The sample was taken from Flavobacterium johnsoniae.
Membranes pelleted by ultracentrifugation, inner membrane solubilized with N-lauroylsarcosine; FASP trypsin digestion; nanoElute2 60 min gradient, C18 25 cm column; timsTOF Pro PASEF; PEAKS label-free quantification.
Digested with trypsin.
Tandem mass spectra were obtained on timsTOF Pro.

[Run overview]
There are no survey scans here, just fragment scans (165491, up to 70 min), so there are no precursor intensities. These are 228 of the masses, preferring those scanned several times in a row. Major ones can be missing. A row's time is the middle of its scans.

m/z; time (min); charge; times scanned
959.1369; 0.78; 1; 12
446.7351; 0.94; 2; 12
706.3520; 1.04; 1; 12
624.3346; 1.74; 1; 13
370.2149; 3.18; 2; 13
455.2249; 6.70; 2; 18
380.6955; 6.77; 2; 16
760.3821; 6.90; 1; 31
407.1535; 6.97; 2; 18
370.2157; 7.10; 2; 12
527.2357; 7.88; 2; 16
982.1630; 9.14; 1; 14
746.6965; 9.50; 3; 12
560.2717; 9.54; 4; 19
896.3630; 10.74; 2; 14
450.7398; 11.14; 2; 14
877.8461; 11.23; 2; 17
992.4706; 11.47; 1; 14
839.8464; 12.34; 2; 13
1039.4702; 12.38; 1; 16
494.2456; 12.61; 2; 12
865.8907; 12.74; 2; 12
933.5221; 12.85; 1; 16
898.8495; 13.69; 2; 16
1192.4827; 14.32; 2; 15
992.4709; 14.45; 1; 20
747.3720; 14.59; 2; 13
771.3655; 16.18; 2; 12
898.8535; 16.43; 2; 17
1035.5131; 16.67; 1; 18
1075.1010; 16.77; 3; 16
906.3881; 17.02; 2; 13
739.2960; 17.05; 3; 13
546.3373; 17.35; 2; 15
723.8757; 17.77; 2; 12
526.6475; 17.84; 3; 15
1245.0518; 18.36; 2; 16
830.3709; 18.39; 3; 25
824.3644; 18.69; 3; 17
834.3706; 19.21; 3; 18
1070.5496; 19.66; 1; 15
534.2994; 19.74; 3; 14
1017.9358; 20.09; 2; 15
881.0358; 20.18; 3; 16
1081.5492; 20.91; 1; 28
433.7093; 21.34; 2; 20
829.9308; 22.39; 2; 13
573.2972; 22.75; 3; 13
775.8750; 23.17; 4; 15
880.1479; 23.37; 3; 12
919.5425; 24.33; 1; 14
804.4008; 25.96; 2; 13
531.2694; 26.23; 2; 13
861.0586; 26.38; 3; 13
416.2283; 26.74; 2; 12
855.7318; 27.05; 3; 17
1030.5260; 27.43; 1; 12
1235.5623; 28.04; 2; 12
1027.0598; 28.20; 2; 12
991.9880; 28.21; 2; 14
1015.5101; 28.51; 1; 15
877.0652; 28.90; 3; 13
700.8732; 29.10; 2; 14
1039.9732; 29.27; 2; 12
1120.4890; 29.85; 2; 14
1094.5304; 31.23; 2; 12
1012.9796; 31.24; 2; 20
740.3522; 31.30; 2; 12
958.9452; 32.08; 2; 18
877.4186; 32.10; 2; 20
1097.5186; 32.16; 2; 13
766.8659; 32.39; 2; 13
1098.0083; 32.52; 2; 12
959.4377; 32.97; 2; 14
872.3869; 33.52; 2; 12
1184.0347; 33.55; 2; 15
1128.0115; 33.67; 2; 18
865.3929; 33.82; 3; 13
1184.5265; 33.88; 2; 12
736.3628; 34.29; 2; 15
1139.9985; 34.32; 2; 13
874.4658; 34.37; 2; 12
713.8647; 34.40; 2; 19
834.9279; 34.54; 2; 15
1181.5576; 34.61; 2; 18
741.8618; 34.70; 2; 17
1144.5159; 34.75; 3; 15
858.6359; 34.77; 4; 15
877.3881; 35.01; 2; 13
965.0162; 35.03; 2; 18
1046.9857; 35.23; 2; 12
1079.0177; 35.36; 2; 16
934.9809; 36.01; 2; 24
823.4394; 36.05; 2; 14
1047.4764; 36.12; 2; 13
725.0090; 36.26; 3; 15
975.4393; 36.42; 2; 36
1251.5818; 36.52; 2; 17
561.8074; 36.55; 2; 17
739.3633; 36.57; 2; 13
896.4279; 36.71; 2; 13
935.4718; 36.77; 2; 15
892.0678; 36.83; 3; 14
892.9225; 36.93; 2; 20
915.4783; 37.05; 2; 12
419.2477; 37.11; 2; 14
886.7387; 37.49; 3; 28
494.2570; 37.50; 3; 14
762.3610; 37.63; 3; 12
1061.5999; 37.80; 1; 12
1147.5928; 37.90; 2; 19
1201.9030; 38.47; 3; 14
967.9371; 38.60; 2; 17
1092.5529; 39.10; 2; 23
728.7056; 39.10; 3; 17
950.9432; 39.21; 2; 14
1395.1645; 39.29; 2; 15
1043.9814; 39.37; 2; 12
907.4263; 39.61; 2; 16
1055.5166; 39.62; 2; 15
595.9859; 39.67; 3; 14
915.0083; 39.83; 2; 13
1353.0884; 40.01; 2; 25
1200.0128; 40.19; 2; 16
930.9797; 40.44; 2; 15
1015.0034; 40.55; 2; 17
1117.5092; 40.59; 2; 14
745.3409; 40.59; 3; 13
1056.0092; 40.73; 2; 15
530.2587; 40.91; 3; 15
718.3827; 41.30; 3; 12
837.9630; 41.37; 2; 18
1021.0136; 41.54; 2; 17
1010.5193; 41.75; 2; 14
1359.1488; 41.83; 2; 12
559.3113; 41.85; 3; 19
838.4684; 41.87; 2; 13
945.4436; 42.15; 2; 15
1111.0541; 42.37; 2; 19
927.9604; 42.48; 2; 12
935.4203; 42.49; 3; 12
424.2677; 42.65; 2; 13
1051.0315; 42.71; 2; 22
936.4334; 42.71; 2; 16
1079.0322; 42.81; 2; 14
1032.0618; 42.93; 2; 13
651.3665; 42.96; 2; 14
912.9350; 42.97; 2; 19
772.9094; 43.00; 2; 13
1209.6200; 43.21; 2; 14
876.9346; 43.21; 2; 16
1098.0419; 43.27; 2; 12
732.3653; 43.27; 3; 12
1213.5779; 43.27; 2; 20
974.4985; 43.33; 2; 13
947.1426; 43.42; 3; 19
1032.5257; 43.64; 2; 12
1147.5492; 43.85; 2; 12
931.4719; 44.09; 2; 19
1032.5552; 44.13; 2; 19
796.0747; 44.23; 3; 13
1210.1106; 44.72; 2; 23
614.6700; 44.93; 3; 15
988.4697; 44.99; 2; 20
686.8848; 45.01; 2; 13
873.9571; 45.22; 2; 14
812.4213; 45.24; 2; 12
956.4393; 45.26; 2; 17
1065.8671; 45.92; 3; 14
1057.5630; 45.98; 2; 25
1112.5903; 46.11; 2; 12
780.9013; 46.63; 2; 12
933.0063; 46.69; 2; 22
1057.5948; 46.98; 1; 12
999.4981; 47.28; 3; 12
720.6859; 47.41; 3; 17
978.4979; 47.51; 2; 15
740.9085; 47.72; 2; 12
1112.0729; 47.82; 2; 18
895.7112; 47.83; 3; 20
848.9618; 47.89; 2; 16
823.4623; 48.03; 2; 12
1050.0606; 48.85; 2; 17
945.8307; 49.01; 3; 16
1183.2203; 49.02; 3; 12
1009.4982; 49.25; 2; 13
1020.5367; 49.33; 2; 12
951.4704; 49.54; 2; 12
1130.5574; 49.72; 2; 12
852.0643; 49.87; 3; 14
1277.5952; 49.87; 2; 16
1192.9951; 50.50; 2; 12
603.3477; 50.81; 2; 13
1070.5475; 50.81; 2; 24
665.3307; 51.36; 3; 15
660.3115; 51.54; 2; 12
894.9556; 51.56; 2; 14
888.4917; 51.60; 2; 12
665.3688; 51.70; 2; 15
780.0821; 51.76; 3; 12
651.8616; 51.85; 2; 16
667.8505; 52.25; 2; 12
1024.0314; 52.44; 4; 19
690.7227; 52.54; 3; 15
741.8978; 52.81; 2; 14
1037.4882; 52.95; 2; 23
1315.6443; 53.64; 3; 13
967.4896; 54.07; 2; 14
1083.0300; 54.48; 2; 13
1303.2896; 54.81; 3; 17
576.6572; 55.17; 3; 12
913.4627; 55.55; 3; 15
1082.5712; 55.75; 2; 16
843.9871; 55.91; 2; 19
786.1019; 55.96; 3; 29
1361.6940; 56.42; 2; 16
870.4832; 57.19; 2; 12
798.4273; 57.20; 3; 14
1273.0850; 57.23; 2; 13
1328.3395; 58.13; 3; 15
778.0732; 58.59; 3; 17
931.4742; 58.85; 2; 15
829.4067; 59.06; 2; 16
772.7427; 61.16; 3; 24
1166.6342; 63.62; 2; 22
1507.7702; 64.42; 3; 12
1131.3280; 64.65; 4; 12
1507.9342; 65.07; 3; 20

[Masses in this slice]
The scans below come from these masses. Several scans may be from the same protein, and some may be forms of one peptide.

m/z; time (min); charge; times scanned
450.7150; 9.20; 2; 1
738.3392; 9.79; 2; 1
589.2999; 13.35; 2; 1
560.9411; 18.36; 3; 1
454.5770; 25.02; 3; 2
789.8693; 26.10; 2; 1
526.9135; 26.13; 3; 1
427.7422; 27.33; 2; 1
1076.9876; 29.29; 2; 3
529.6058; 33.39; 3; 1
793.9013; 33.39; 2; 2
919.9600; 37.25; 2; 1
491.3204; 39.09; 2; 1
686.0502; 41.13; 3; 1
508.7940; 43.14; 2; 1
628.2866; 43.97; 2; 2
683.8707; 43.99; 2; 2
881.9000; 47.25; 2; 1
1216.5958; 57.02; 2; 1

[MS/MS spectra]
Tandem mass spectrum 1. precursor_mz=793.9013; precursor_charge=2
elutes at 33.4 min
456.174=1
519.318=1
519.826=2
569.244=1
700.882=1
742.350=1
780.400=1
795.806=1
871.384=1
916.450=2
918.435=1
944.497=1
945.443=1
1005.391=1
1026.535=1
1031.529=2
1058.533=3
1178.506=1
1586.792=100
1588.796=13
Peak assignments: 700.882 is y11²⁺, 916.450 is y7, 1586.792 is parent
Candidates, best first:
  GETVQRPPVWMMR (60%)
From: Uroporphyrinogen decarboxylase (hemE, A5FLE7), if the peptide is right

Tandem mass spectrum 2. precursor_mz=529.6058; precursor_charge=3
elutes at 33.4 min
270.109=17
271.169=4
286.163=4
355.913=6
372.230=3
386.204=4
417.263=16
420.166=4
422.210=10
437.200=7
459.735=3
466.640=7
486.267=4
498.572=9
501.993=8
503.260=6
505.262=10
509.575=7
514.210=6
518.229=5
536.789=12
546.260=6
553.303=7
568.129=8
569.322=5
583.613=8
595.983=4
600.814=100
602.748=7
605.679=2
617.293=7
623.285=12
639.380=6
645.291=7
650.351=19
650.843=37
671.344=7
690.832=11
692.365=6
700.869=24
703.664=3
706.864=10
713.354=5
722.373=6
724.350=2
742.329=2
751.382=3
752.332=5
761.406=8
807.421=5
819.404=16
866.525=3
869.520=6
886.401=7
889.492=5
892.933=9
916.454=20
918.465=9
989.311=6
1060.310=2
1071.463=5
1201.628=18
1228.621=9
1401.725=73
Peak assignments: 270.109 is b3-H2O, 420.166 is y3-NH3, 437.200 is y3, 536.789 is y8²⁺, 600.814 is y9²⁺, 623.285 is y4, 645.291 is int(PVWMM), 650.351 is y10²⁺, 671.344 is b6, 692.365 is y11-NH3²⁺, 700.869 is y11²⁺, 751.382 is b7-NH3, 819.404 is y6, 916.454 is y7
Candidates, best first:
  GETVQRPPVWMMR (99%)
From: Uroporphyrinogen decarboxylase (hemE, A5FLE7)

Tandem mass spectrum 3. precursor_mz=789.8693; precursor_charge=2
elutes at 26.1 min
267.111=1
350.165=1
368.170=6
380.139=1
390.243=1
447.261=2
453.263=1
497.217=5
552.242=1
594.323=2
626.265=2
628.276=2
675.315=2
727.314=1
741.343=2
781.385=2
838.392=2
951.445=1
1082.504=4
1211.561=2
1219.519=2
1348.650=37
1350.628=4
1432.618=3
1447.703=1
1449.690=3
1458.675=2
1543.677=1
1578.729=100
Peak assignments: 350.165 is b3-H2O, 368.170 is b3, 447.261 is y4, 497.217 is b4, 594.323 is y5, 741.343 is b6, 838.392 is y7, 1082.504 is y9, 1211.561 is y10, 1432.618 is b12, 1447.703 is y12, 1578.729 is parent
Candidates, best first:
  MVHEMIDEFGKDK (99%)
From: Uroporphyrinogen decarboxylase (hemE, A5FLE7)

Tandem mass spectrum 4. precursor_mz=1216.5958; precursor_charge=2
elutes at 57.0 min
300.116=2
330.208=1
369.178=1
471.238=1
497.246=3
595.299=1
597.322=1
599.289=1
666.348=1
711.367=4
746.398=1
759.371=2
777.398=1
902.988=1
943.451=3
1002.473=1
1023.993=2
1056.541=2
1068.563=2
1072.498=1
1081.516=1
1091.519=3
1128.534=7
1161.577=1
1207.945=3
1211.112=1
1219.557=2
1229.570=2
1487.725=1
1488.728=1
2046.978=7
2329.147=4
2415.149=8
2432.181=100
Peak assignments: 369.178 is b4-NH3, 595.299 is y5, 711.367 is b7, 943.451 is b9, 1023.993 is y19²⁺, 1072.498 is b10-H2O, 1128.534 is y11, 1229.570 is y12, 2046.978 is y19, 2432.181 is parent
Candidates, best first:
  SIANPDITMFLTGAGANYVSDFK (90%)
From: Uncharacterized conserved protein (SAMN05444388_101791, A0A1M6Q3G6)

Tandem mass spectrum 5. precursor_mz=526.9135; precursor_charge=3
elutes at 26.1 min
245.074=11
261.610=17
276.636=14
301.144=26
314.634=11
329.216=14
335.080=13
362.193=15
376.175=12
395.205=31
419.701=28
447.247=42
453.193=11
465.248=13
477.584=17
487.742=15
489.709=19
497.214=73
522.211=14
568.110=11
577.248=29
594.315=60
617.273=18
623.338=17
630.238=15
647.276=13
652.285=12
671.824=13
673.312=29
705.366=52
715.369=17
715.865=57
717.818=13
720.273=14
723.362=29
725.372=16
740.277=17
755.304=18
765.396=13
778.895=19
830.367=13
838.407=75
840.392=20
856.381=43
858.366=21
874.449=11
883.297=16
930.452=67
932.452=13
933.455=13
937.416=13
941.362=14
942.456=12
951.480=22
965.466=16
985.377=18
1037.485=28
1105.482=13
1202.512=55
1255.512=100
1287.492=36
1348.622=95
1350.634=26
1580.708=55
Same neutral mass as scan 3, in a different charge state and at about the same time. Recurring here: that scan's b4, y5 and y7.
Peak assignments: 314.634 is b5²⁺, 362.193 is y6²⁺, 419.701 is y7²⁺, 497.214 is b4, 594.315 is y5, 705.366 is y6-H2O, 723.362 is y6, 838.407 is y7, 856.381 is b7, 933.455 is y8-H2O, 951.480 is y8, 1348.622 is y11
Candidates, best first:
  MVHEMIDEFGKDK (99%)
From: Uroporphyrinogen decarboxylase (hemE, A5FLE7)

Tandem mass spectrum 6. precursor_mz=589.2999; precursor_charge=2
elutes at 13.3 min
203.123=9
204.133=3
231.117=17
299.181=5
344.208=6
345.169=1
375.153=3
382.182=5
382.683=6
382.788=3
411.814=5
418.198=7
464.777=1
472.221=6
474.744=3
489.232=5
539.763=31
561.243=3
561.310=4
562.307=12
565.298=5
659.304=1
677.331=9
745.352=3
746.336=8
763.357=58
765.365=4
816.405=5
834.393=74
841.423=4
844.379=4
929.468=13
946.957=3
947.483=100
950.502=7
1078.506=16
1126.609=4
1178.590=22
Peak assignments: 203.123 is a2, 231.117 is b2, 382.182 is y6²⁺, 539.763 is y9²⁺, 659.304 is y5-NH3, 745.352 is y6-H2O, 746.336 is b7, 763.357 is y6, 834.393 is y7, 929.468 is y8-H2O, 947.483 is y8, 1078.506 is y9
Candidates, best first:
  VMLASDEKER (99%)
From: Anthranilate synthase component I and chorismate binding protein (Fjoh_2137, A5FI14)

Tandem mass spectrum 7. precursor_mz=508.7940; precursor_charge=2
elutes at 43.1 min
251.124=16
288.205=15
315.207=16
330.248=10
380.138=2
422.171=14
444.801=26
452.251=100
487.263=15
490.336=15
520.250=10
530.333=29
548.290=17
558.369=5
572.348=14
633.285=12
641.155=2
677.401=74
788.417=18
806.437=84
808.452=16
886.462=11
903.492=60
Peak assignments: 288.205 is y2, 452.251 is y7²⁺, 487.263 is b4, 530.333 is y4, 677.401 is y5, 806.437 is y6, 886.462 is y7-NH3, 903.492 is y7
Candidates, best first:
  LPEFIELR (99%)
From: Uroporphyrinogen decarboxylase (hemE, A5FLE7)

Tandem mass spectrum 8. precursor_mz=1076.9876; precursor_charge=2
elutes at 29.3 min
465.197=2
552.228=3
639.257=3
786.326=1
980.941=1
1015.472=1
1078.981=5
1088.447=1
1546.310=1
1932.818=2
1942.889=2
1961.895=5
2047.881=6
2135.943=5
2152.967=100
Peak assignments: 465.197 is y5, 552.228 is y6, 639.257 is y7, 786.326 is y8, 980.941 is b19²⁺, 1015.472 is b20-H2O²⁺, 1088.447 is y11, 1942.889 is b19-H2O, 2047.881 is b20, 2152.967 is parent
Candidates, best first:
  LLEGEDAHLSSSQFSSGSQSS (90%)
From: Keratin, type I cytoskeletal 14 (KRT14, P02533, Homo sapiens) (or a close relative), a common contaminant

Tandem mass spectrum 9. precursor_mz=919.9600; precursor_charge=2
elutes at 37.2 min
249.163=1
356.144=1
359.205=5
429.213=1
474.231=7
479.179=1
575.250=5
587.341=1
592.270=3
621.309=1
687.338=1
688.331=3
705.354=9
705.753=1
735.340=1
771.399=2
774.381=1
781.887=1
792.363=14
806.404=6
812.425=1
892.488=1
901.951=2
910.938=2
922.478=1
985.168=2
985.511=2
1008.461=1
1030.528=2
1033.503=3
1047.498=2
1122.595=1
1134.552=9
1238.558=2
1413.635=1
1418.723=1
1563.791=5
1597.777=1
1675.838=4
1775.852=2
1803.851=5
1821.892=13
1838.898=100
Peak assignments: 249.163 is a2, 359.205 is y3, 474.231 is y4, 575.250 is b6-NH3, 592.270 is b6, 687.338 is b7-H2O, 688.331 is b7-NH3, 705.354 is b7, 735.340 is y6, 781.887 is y15²⁺, 792.363 is y7, 806.404 is b8, 910.938 is parent-H2O²⁺, 1030.528 is b10-NH3, 1033.503 is y9, 1134.552 is y10, 1675.838 is y16, 1838.898 is parent
Candidates, best first:
  YLSGGNITLQGNFDPSR (99%)
From: Uroporphyrinogen decarboxylase (hemE, A5FLE7)

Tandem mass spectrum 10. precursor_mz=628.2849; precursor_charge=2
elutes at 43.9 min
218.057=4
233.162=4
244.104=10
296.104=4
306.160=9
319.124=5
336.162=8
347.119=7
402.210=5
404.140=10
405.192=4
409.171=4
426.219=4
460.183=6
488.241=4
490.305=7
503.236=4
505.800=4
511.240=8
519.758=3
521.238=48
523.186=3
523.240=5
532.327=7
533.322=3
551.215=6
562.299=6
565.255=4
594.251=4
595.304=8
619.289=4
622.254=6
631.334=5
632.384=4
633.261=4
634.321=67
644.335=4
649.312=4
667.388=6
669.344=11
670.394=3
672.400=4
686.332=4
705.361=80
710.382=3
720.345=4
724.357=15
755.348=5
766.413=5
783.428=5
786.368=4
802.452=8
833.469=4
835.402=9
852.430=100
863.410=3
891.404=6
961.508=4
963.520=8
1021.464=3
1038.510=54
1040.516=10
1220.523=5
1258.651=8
Peak assignments: 218.057 is b2, 319.124 is int(C[Carbamidomethyl]W-CO), 347.119 is int(C[Carbamidomethyl]W), 404.140 is b3, 405.192 is int(WFA), 503.236 is y5-H2O, 511.240 is y9-NH3²⁺, 519.758 is y9²⁺, 521.238 is y5, 551.215 is b4, 594.251 is a5, 619.289 is parent-H2O²⁺, 622.254 is b5, 634.321 is y6, 705.361 is y7, 835.402 is y8-NH3, 852.430 is y8, 1038.510 is y9
Candidates, best first:
  GC[Carbamidomethyl]WFALGEMGK (99%)
From: Uroporphyrinogen decarboxylase (hemE, A5FLE7)

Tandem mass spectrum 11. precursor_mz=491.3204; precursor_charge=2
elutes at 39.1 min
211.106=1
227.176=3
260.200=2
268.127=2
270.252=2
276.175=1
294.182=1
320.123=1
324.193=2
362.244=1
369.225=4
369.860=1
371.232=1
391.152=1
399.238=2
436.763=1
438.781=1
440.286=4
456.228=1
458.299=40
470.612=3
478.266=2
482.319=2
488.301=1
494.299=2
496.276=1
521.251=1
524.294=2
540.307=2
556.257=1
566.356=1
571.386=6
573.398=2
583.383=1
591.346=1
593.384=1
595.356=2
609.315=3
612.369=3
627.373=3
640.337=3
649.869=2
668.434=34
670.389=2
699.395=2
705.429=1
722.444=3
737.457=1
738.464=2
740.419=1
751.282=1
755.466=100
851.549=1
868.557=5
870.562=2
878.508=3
Peak assignments: 227.176 is b2, 260.200 is y2, 369.225 is y7-H2O²⁺, 440.286 is y4-H2O, 458.299 is y4, 482.319 is parent-H2O²⁺, 571.386 is y5, 668.434 is y6, 722.444 is b7, 737.457 is y7-H2O, 755.466 is y7, 868.557 is y8
Candidates, best first:
  LLSPIPTIK (99%)
From: Uroporphyrinogen decarboxylase (hemE, A5FLE7)

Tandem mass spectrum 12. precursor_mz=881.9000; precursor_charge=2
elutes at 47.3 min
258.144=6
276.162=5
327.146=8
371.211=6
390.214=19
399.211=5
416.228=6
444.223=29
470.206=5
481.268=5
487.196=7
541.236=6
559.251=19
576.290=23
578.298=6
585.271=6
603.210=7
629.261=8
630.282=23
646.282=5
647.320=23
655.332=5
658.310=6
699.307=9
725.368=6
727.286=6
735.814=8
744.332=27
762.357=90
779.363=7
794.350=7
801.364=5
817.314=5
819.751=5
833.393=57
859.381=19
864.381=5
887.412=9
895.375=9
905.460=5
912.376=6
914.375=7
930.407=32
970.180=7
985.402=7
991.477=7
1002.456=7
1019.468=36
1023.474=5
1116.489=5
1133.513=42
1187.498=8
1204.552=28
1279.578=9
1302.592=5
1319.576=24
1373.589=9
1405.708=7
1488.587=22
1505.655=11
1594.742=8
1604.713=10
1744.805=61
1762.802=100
Peak assignments: 258.144 is b3, 276.162 is y2, 390.214 is y3, 416.228 is a4, 444.223 is b4, 487.196 is int(WDAN), 541.236 is b5-H2O, 559.251 is b5, 576.290 is y4, 630.282 is b6, 647.320 is y5, 744.332 is b7, 762.357 is y6, 794.350 is y13-NH3²⁺, 833.393 is y7, 930.407 is b8, 1002.456 is y8-NH3, 1019.468 is y8, 1116.489 is b10, 1133.513 is y9, 1187.498 is b11, 1204.552 is y10, 1319.576 is y11, 1373.589 is b12, 1505.655 is y12, 1604.713 is y13, 1762.802 is parent
Candidates, best first:
  ASVWDANWADAWNTR (99%)
From: Amino acid/polyamine/organocation transporter, APC superfamily (SAMN05444388_11329, A0A1M5U702)

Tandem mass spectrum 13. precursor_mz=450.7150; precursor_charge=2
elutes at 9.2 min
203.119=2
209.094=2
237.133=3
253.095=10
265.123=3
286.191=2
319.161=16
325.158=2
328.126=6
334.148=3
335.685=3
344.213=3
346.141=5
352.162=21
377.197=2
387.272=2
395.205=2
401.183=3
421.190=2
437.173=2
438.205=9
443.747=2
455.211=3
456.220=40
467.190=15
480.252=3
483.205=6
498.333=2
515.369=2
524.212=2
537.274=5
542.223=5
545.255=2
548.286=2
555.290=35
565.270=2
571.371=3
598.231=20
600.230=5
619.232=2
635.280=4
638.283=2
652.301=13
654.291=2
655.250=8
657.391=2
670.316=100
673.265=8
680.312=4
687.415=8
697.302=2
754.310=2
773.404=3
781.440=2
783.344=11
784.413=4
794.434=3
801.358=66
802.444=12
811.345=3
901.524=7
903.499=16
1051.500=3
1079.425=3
Peak assignments: 203.119 is a2, 237.133 is int(VH), 253.095 is int(HD), 319.161 is y3, 346.141 is b3, 352.162 is int(DVH), 401.183 is y7²⁺, 438.205 is y4-H2O, 456.220 is y4, 467.190 is int(DVHD), 483.205 is int(MDVH), 537.274 is y5-H2O, 555.290 is y5, 652.301 is y6-H2O, 670.316 is y6, 697.302 is b6, 754.310 is b7, 783.344 is y7-H2O, 801.358 is y7
Candidates, best first:
  VMDVHDGK (99%)
From: Keratin, type I cytoskeletal 14 (KRT14, P02533, Homo sapiens) (or a close relative), a common contaminant

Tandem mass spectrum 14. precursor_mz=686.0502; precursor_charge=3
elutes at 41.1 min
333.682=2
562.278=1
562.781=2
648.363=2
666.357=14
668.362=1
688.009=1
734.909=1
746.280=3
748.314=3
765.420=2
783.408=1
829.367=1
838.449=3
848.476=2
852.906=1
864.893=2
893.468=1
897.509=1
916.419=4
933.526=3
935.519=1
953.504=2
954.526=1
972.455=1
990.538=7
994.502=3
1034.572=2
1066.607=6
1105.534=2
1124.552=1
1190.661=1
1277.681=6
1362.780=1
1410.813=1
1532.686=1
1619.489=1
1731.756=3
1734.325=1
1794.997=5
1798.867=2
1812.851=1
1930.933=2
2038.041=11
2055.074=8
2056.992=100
Peak assignments: 333.682 is y6²⁺, 666.357 is y6, 783.408 is b7, 893.468 is y8, 897.509 is y17²⁺, 935.519 is b9-H2O, 953.504 is b9, 990.538 is y9, 1066.607 is b10, 1277.681 is b12, 1410.813 is y13
Candidates, best first:
  YVVNLGHGILPNIPVDHAK (90%)
From: Uroporphyrinogen decarboxylase (hemE, A5FLE7)

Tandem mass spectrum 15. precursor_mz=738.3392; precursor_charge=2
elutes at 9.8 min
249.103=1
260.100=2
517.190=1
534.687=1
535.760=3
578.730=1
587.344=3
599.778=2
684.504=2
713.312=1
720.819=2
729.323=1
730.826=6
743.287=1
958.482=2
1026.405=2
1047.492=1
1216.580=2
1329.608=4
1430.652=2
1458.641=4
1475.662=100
Peak assignments: 535.760 is y8-NH3²⁺, 578.730 is b9-NH3²⁺, 587.344 is y4, 599.778 is y9-H2O²⁺, 729.323 is parent-H2O²⁺, 958.482 is y7, 1026.405 is b8, 1216.580 is y9, 1475.662 is parent
Candidates, best first:
  MQEENQEHFKR (90%)
From: Amino acid/polyamine/organocation transporter, APC superfamily (SAMN05444388_11329, A0A1M5U702)

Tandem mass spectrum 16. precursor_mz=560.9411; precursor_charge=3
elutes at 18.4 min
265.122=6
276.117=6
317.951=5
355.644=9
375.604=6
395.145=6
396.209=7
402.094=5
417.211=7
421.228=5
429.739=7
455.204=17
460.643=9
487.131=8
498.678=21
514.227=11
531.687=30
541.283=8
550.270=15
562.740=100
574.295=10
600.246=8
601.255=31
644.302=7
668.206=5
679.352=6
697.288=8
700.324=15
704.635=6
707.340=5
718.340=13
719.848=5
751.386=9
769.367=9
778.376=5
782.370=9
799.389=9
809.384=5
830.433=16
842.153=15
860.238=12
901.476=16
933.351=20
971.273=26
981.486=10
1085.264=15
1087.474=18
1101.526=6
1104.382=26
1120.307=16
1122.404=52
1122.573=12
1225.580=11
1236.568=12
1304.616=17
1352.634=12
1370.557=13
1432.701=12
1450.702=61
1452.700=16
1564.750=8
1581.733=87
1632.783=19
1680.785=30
Against scan 13, the neutral mass is about 780.39 Da heavier. Shared peaks include scan 13's b6. Moved by the same mass: that scan's y6 to 1450.702 (y13 here), y7 to 1581.733 (y14 here).
Peak assignments: 276.117 is y2, 514.227 is y4, 550.270 is y10²⁺, 601.255 is y5, 697.288 is b6, 700.324 is y6, 782.370 is y7-NH3, 799.389 is y7, 981.486 is b9, 1432.701 is y13-H2O, 1450.702 is y13, 1581.733 is y14, 1680.785 is parent
Candidates, best first:
  VMDVHDGKVVSTHEQ (99%)
From: Keratin, type I cytoskeletal 14 (KRT14, P02533, Homo sapiens) (or a close relative), a common contaminant

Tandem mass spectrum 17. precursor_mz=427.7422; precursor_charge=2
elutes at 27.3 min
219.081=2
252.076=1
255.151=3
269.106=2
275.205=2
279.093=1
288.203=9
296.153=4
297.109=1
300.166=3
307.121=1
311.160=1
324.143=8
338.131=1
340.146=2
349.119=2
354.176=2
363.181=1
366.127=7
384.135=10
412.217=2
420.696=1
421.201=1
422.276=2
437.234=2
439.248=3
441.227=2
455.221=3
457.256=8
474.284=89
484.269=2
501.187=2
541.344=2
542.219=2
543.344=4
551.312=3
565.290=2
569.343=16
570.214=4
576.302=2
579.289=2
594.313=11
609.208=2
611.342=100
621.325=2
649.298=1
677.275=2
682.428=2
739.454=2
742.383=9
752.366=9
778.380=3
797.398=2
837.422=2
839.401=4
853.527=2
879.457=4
Peak assignments: 275.205 is y2, 422.276 is y3, 569.343 is y4, 682.428 is y5, 739.454 is y6
Candidates, best first:
  DGLFFKK (85%)
From: Amino acid/polyamine/organocation transporter, APC superfamily (SAMN05444388_11329, A0A1M5U702)

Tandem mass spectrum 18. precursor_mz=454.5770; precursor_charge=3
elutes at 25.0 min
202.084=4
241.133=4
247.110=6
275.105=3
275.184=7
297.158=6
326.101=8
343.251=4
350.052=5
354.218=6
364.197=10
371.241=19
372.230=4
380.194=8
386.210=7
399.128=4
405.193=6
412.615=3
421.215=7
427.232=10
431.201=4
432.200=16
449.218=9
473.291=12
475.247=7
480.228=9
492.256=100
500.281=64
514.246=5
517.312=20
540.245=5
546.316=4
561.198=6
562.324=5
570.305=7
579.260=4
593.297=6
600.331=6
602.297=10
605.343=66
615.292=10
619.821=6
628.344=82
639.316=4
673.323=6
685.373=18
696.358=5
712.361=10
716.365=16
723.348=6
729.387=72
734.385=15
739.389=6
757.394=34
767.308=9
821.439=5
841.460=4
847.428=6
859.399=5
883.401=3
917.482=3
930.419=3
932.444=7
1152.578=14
Peak assignments: 241.133 is b2-NH3, 247.110 is int(T[Dehydrated]Y), 343.251 is a3, 354.218 is b3-NH3, 371.241 is b3, 421.215 is y3, 427.232 is b7-NH3²⁺, 492.256 is y4, 500.281 is b4, 605.343 is y5, 628.344 is b5, 716.365 is y6-H2O, 729.387 is a6, 734.385 is y6, 757.394 is b6
Candidates, best first:
  TRLEQEIAT[Dehydrated]YR (85%)
From: Keratin, type I cytoskeletal 14 (KRT14, P02533, Homo sapiens) (or a close relative), a common contaminant

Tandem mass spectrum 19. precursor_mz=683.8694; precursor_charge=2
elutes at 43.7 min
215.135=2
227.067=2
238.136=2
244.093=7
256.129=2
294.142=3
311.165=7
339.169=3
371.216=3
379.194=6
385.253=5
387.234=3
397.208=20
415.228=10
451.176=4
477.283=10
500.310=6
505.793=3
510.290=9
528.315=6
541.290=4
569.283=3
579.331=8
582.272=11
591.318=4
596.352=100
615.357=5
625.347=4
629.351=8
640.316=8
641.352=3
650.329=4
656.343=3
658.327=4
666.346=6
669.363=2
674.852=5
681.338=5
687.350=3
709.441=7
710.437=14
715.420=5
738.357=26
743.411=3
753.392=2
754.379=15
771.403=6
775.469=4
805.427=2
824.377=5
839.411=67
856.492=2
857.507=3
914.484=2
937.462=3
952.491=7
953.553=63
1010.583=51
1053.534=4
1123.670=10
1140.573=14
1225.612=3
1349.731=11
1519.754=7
Peak assignments: 227.067 is b2-NH3, 244.093 is b2, 339.169 is b3-H2O, 385.253 is y3, 477.283 is y8²⁺, 505.793 is y9²⁺, 579.331 is y5-NH3, 596.352 is y5, 640.316 is b6-H2O, 658.327 is b6, 709.441 is y6, 743.411 is a7, 753.392 is b7-H2O, 754.379 is b7-NH3, 771.403 is b7, 856.492 is y7, 953.553 is y8, 1010.583 is y9, 1123.670 is y10
Candidates, best first:
  ENIGPFIPNPIR (90%)
From: Uroporphyrinogen decarboxylase (hemE, A5FLE7)

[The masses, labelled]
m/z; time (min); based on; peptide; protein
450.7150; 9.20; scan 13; VMDVHDGK; KRT14 of Homo sapiens (or a close relative), a contaminant
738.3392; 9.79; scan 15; MQEENQEHFKR; Amino acid/polyamine/organocation transporter, APC superfamily (A0A1M5U702)
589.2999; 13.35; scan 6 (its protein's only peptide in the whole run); VMLASDEKER; Anthranilate synthase component I and chorismate binding protein (A5FI14) (rests on one peptide)
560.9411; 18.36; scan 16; VMDVHDGKVVSTHEQ; KRT14 of Homo sapiens (or a close relative), a contaminant
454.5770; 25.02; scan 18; TRLEQEIAT[Dehydrated]YR; KRT14 of Homo sapiens (or a close relative), a contaminant
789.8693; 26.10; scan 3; MVHEMIDEFGKDK; hemE
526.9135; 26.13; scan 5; MVHEMIDEFGKDK; hemE
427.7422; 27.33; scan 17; DGLFFKK; Amino acid/polyamine/organocation transporter, APC superfamily (A0A1M5U702)
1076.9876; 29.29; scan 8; LLEGEDAHLSSSQFSSGSQSS; KRT14 of Homo sapiens (or a close relative), a contaminant
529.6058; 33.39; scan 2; GETVQRPPVWMMR; hemE
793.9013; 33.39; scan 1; GETVQRPPVWMMR (uncertain); hemE, if the peptide is right
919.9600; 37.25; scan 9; YLSGGNITLQGNFDPSR; hemE
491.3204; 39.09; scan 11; LLSPIPTIK; hemE
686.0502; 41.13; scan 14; YVVNLGHGILPNIPVDHAK; hemE
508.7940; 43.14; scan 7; LPEFIELR; hemE
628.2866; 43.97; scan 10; GC[Carbamidomethyl]WFALGEMGK; hemE
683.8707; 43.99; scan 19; ENIGPFIPNPIR; hemE
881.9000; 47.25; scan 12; ASVWDANWADAWNTR; Amino acid/polyamine/organocation transporter, APC superfamily (A0A1M5U702)
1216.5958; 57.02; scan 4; SIANPDITMFLTGAGANYVSDFK; Uncharacterized conserved protein (A0A1M6Q3G6)

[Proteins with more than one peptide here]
- Scans 2, 3, 5, 7, 9, 10, 11, 14 and 19: 8 peptides of Uroporphyrinogen decarboxylase (hemE, A5FLE7). These scans cover residues 13-25, 31-38, 90-101, 243-253, 272-297 and 299-330 of its 341 residues. Scan 1 may belong here too.
- Scans 8, 13, 16 and 18: 4 peptides of Keratin, type I cytoskeletal 14 (KRT14, P02533, Homo sapiens), a common contaminant. These scans cover residues 406-416, 418-438 and 452-466 of its 472 residues.
- Scans 12, 15 and 17: 3 peptides of Amino acid/polyamine/organocation transporter, APC superfamily (SAMN05444388_11329, A0A1M5U702). These scans cover residues 1-11, 194-208 and 345-351 of its 469 residues.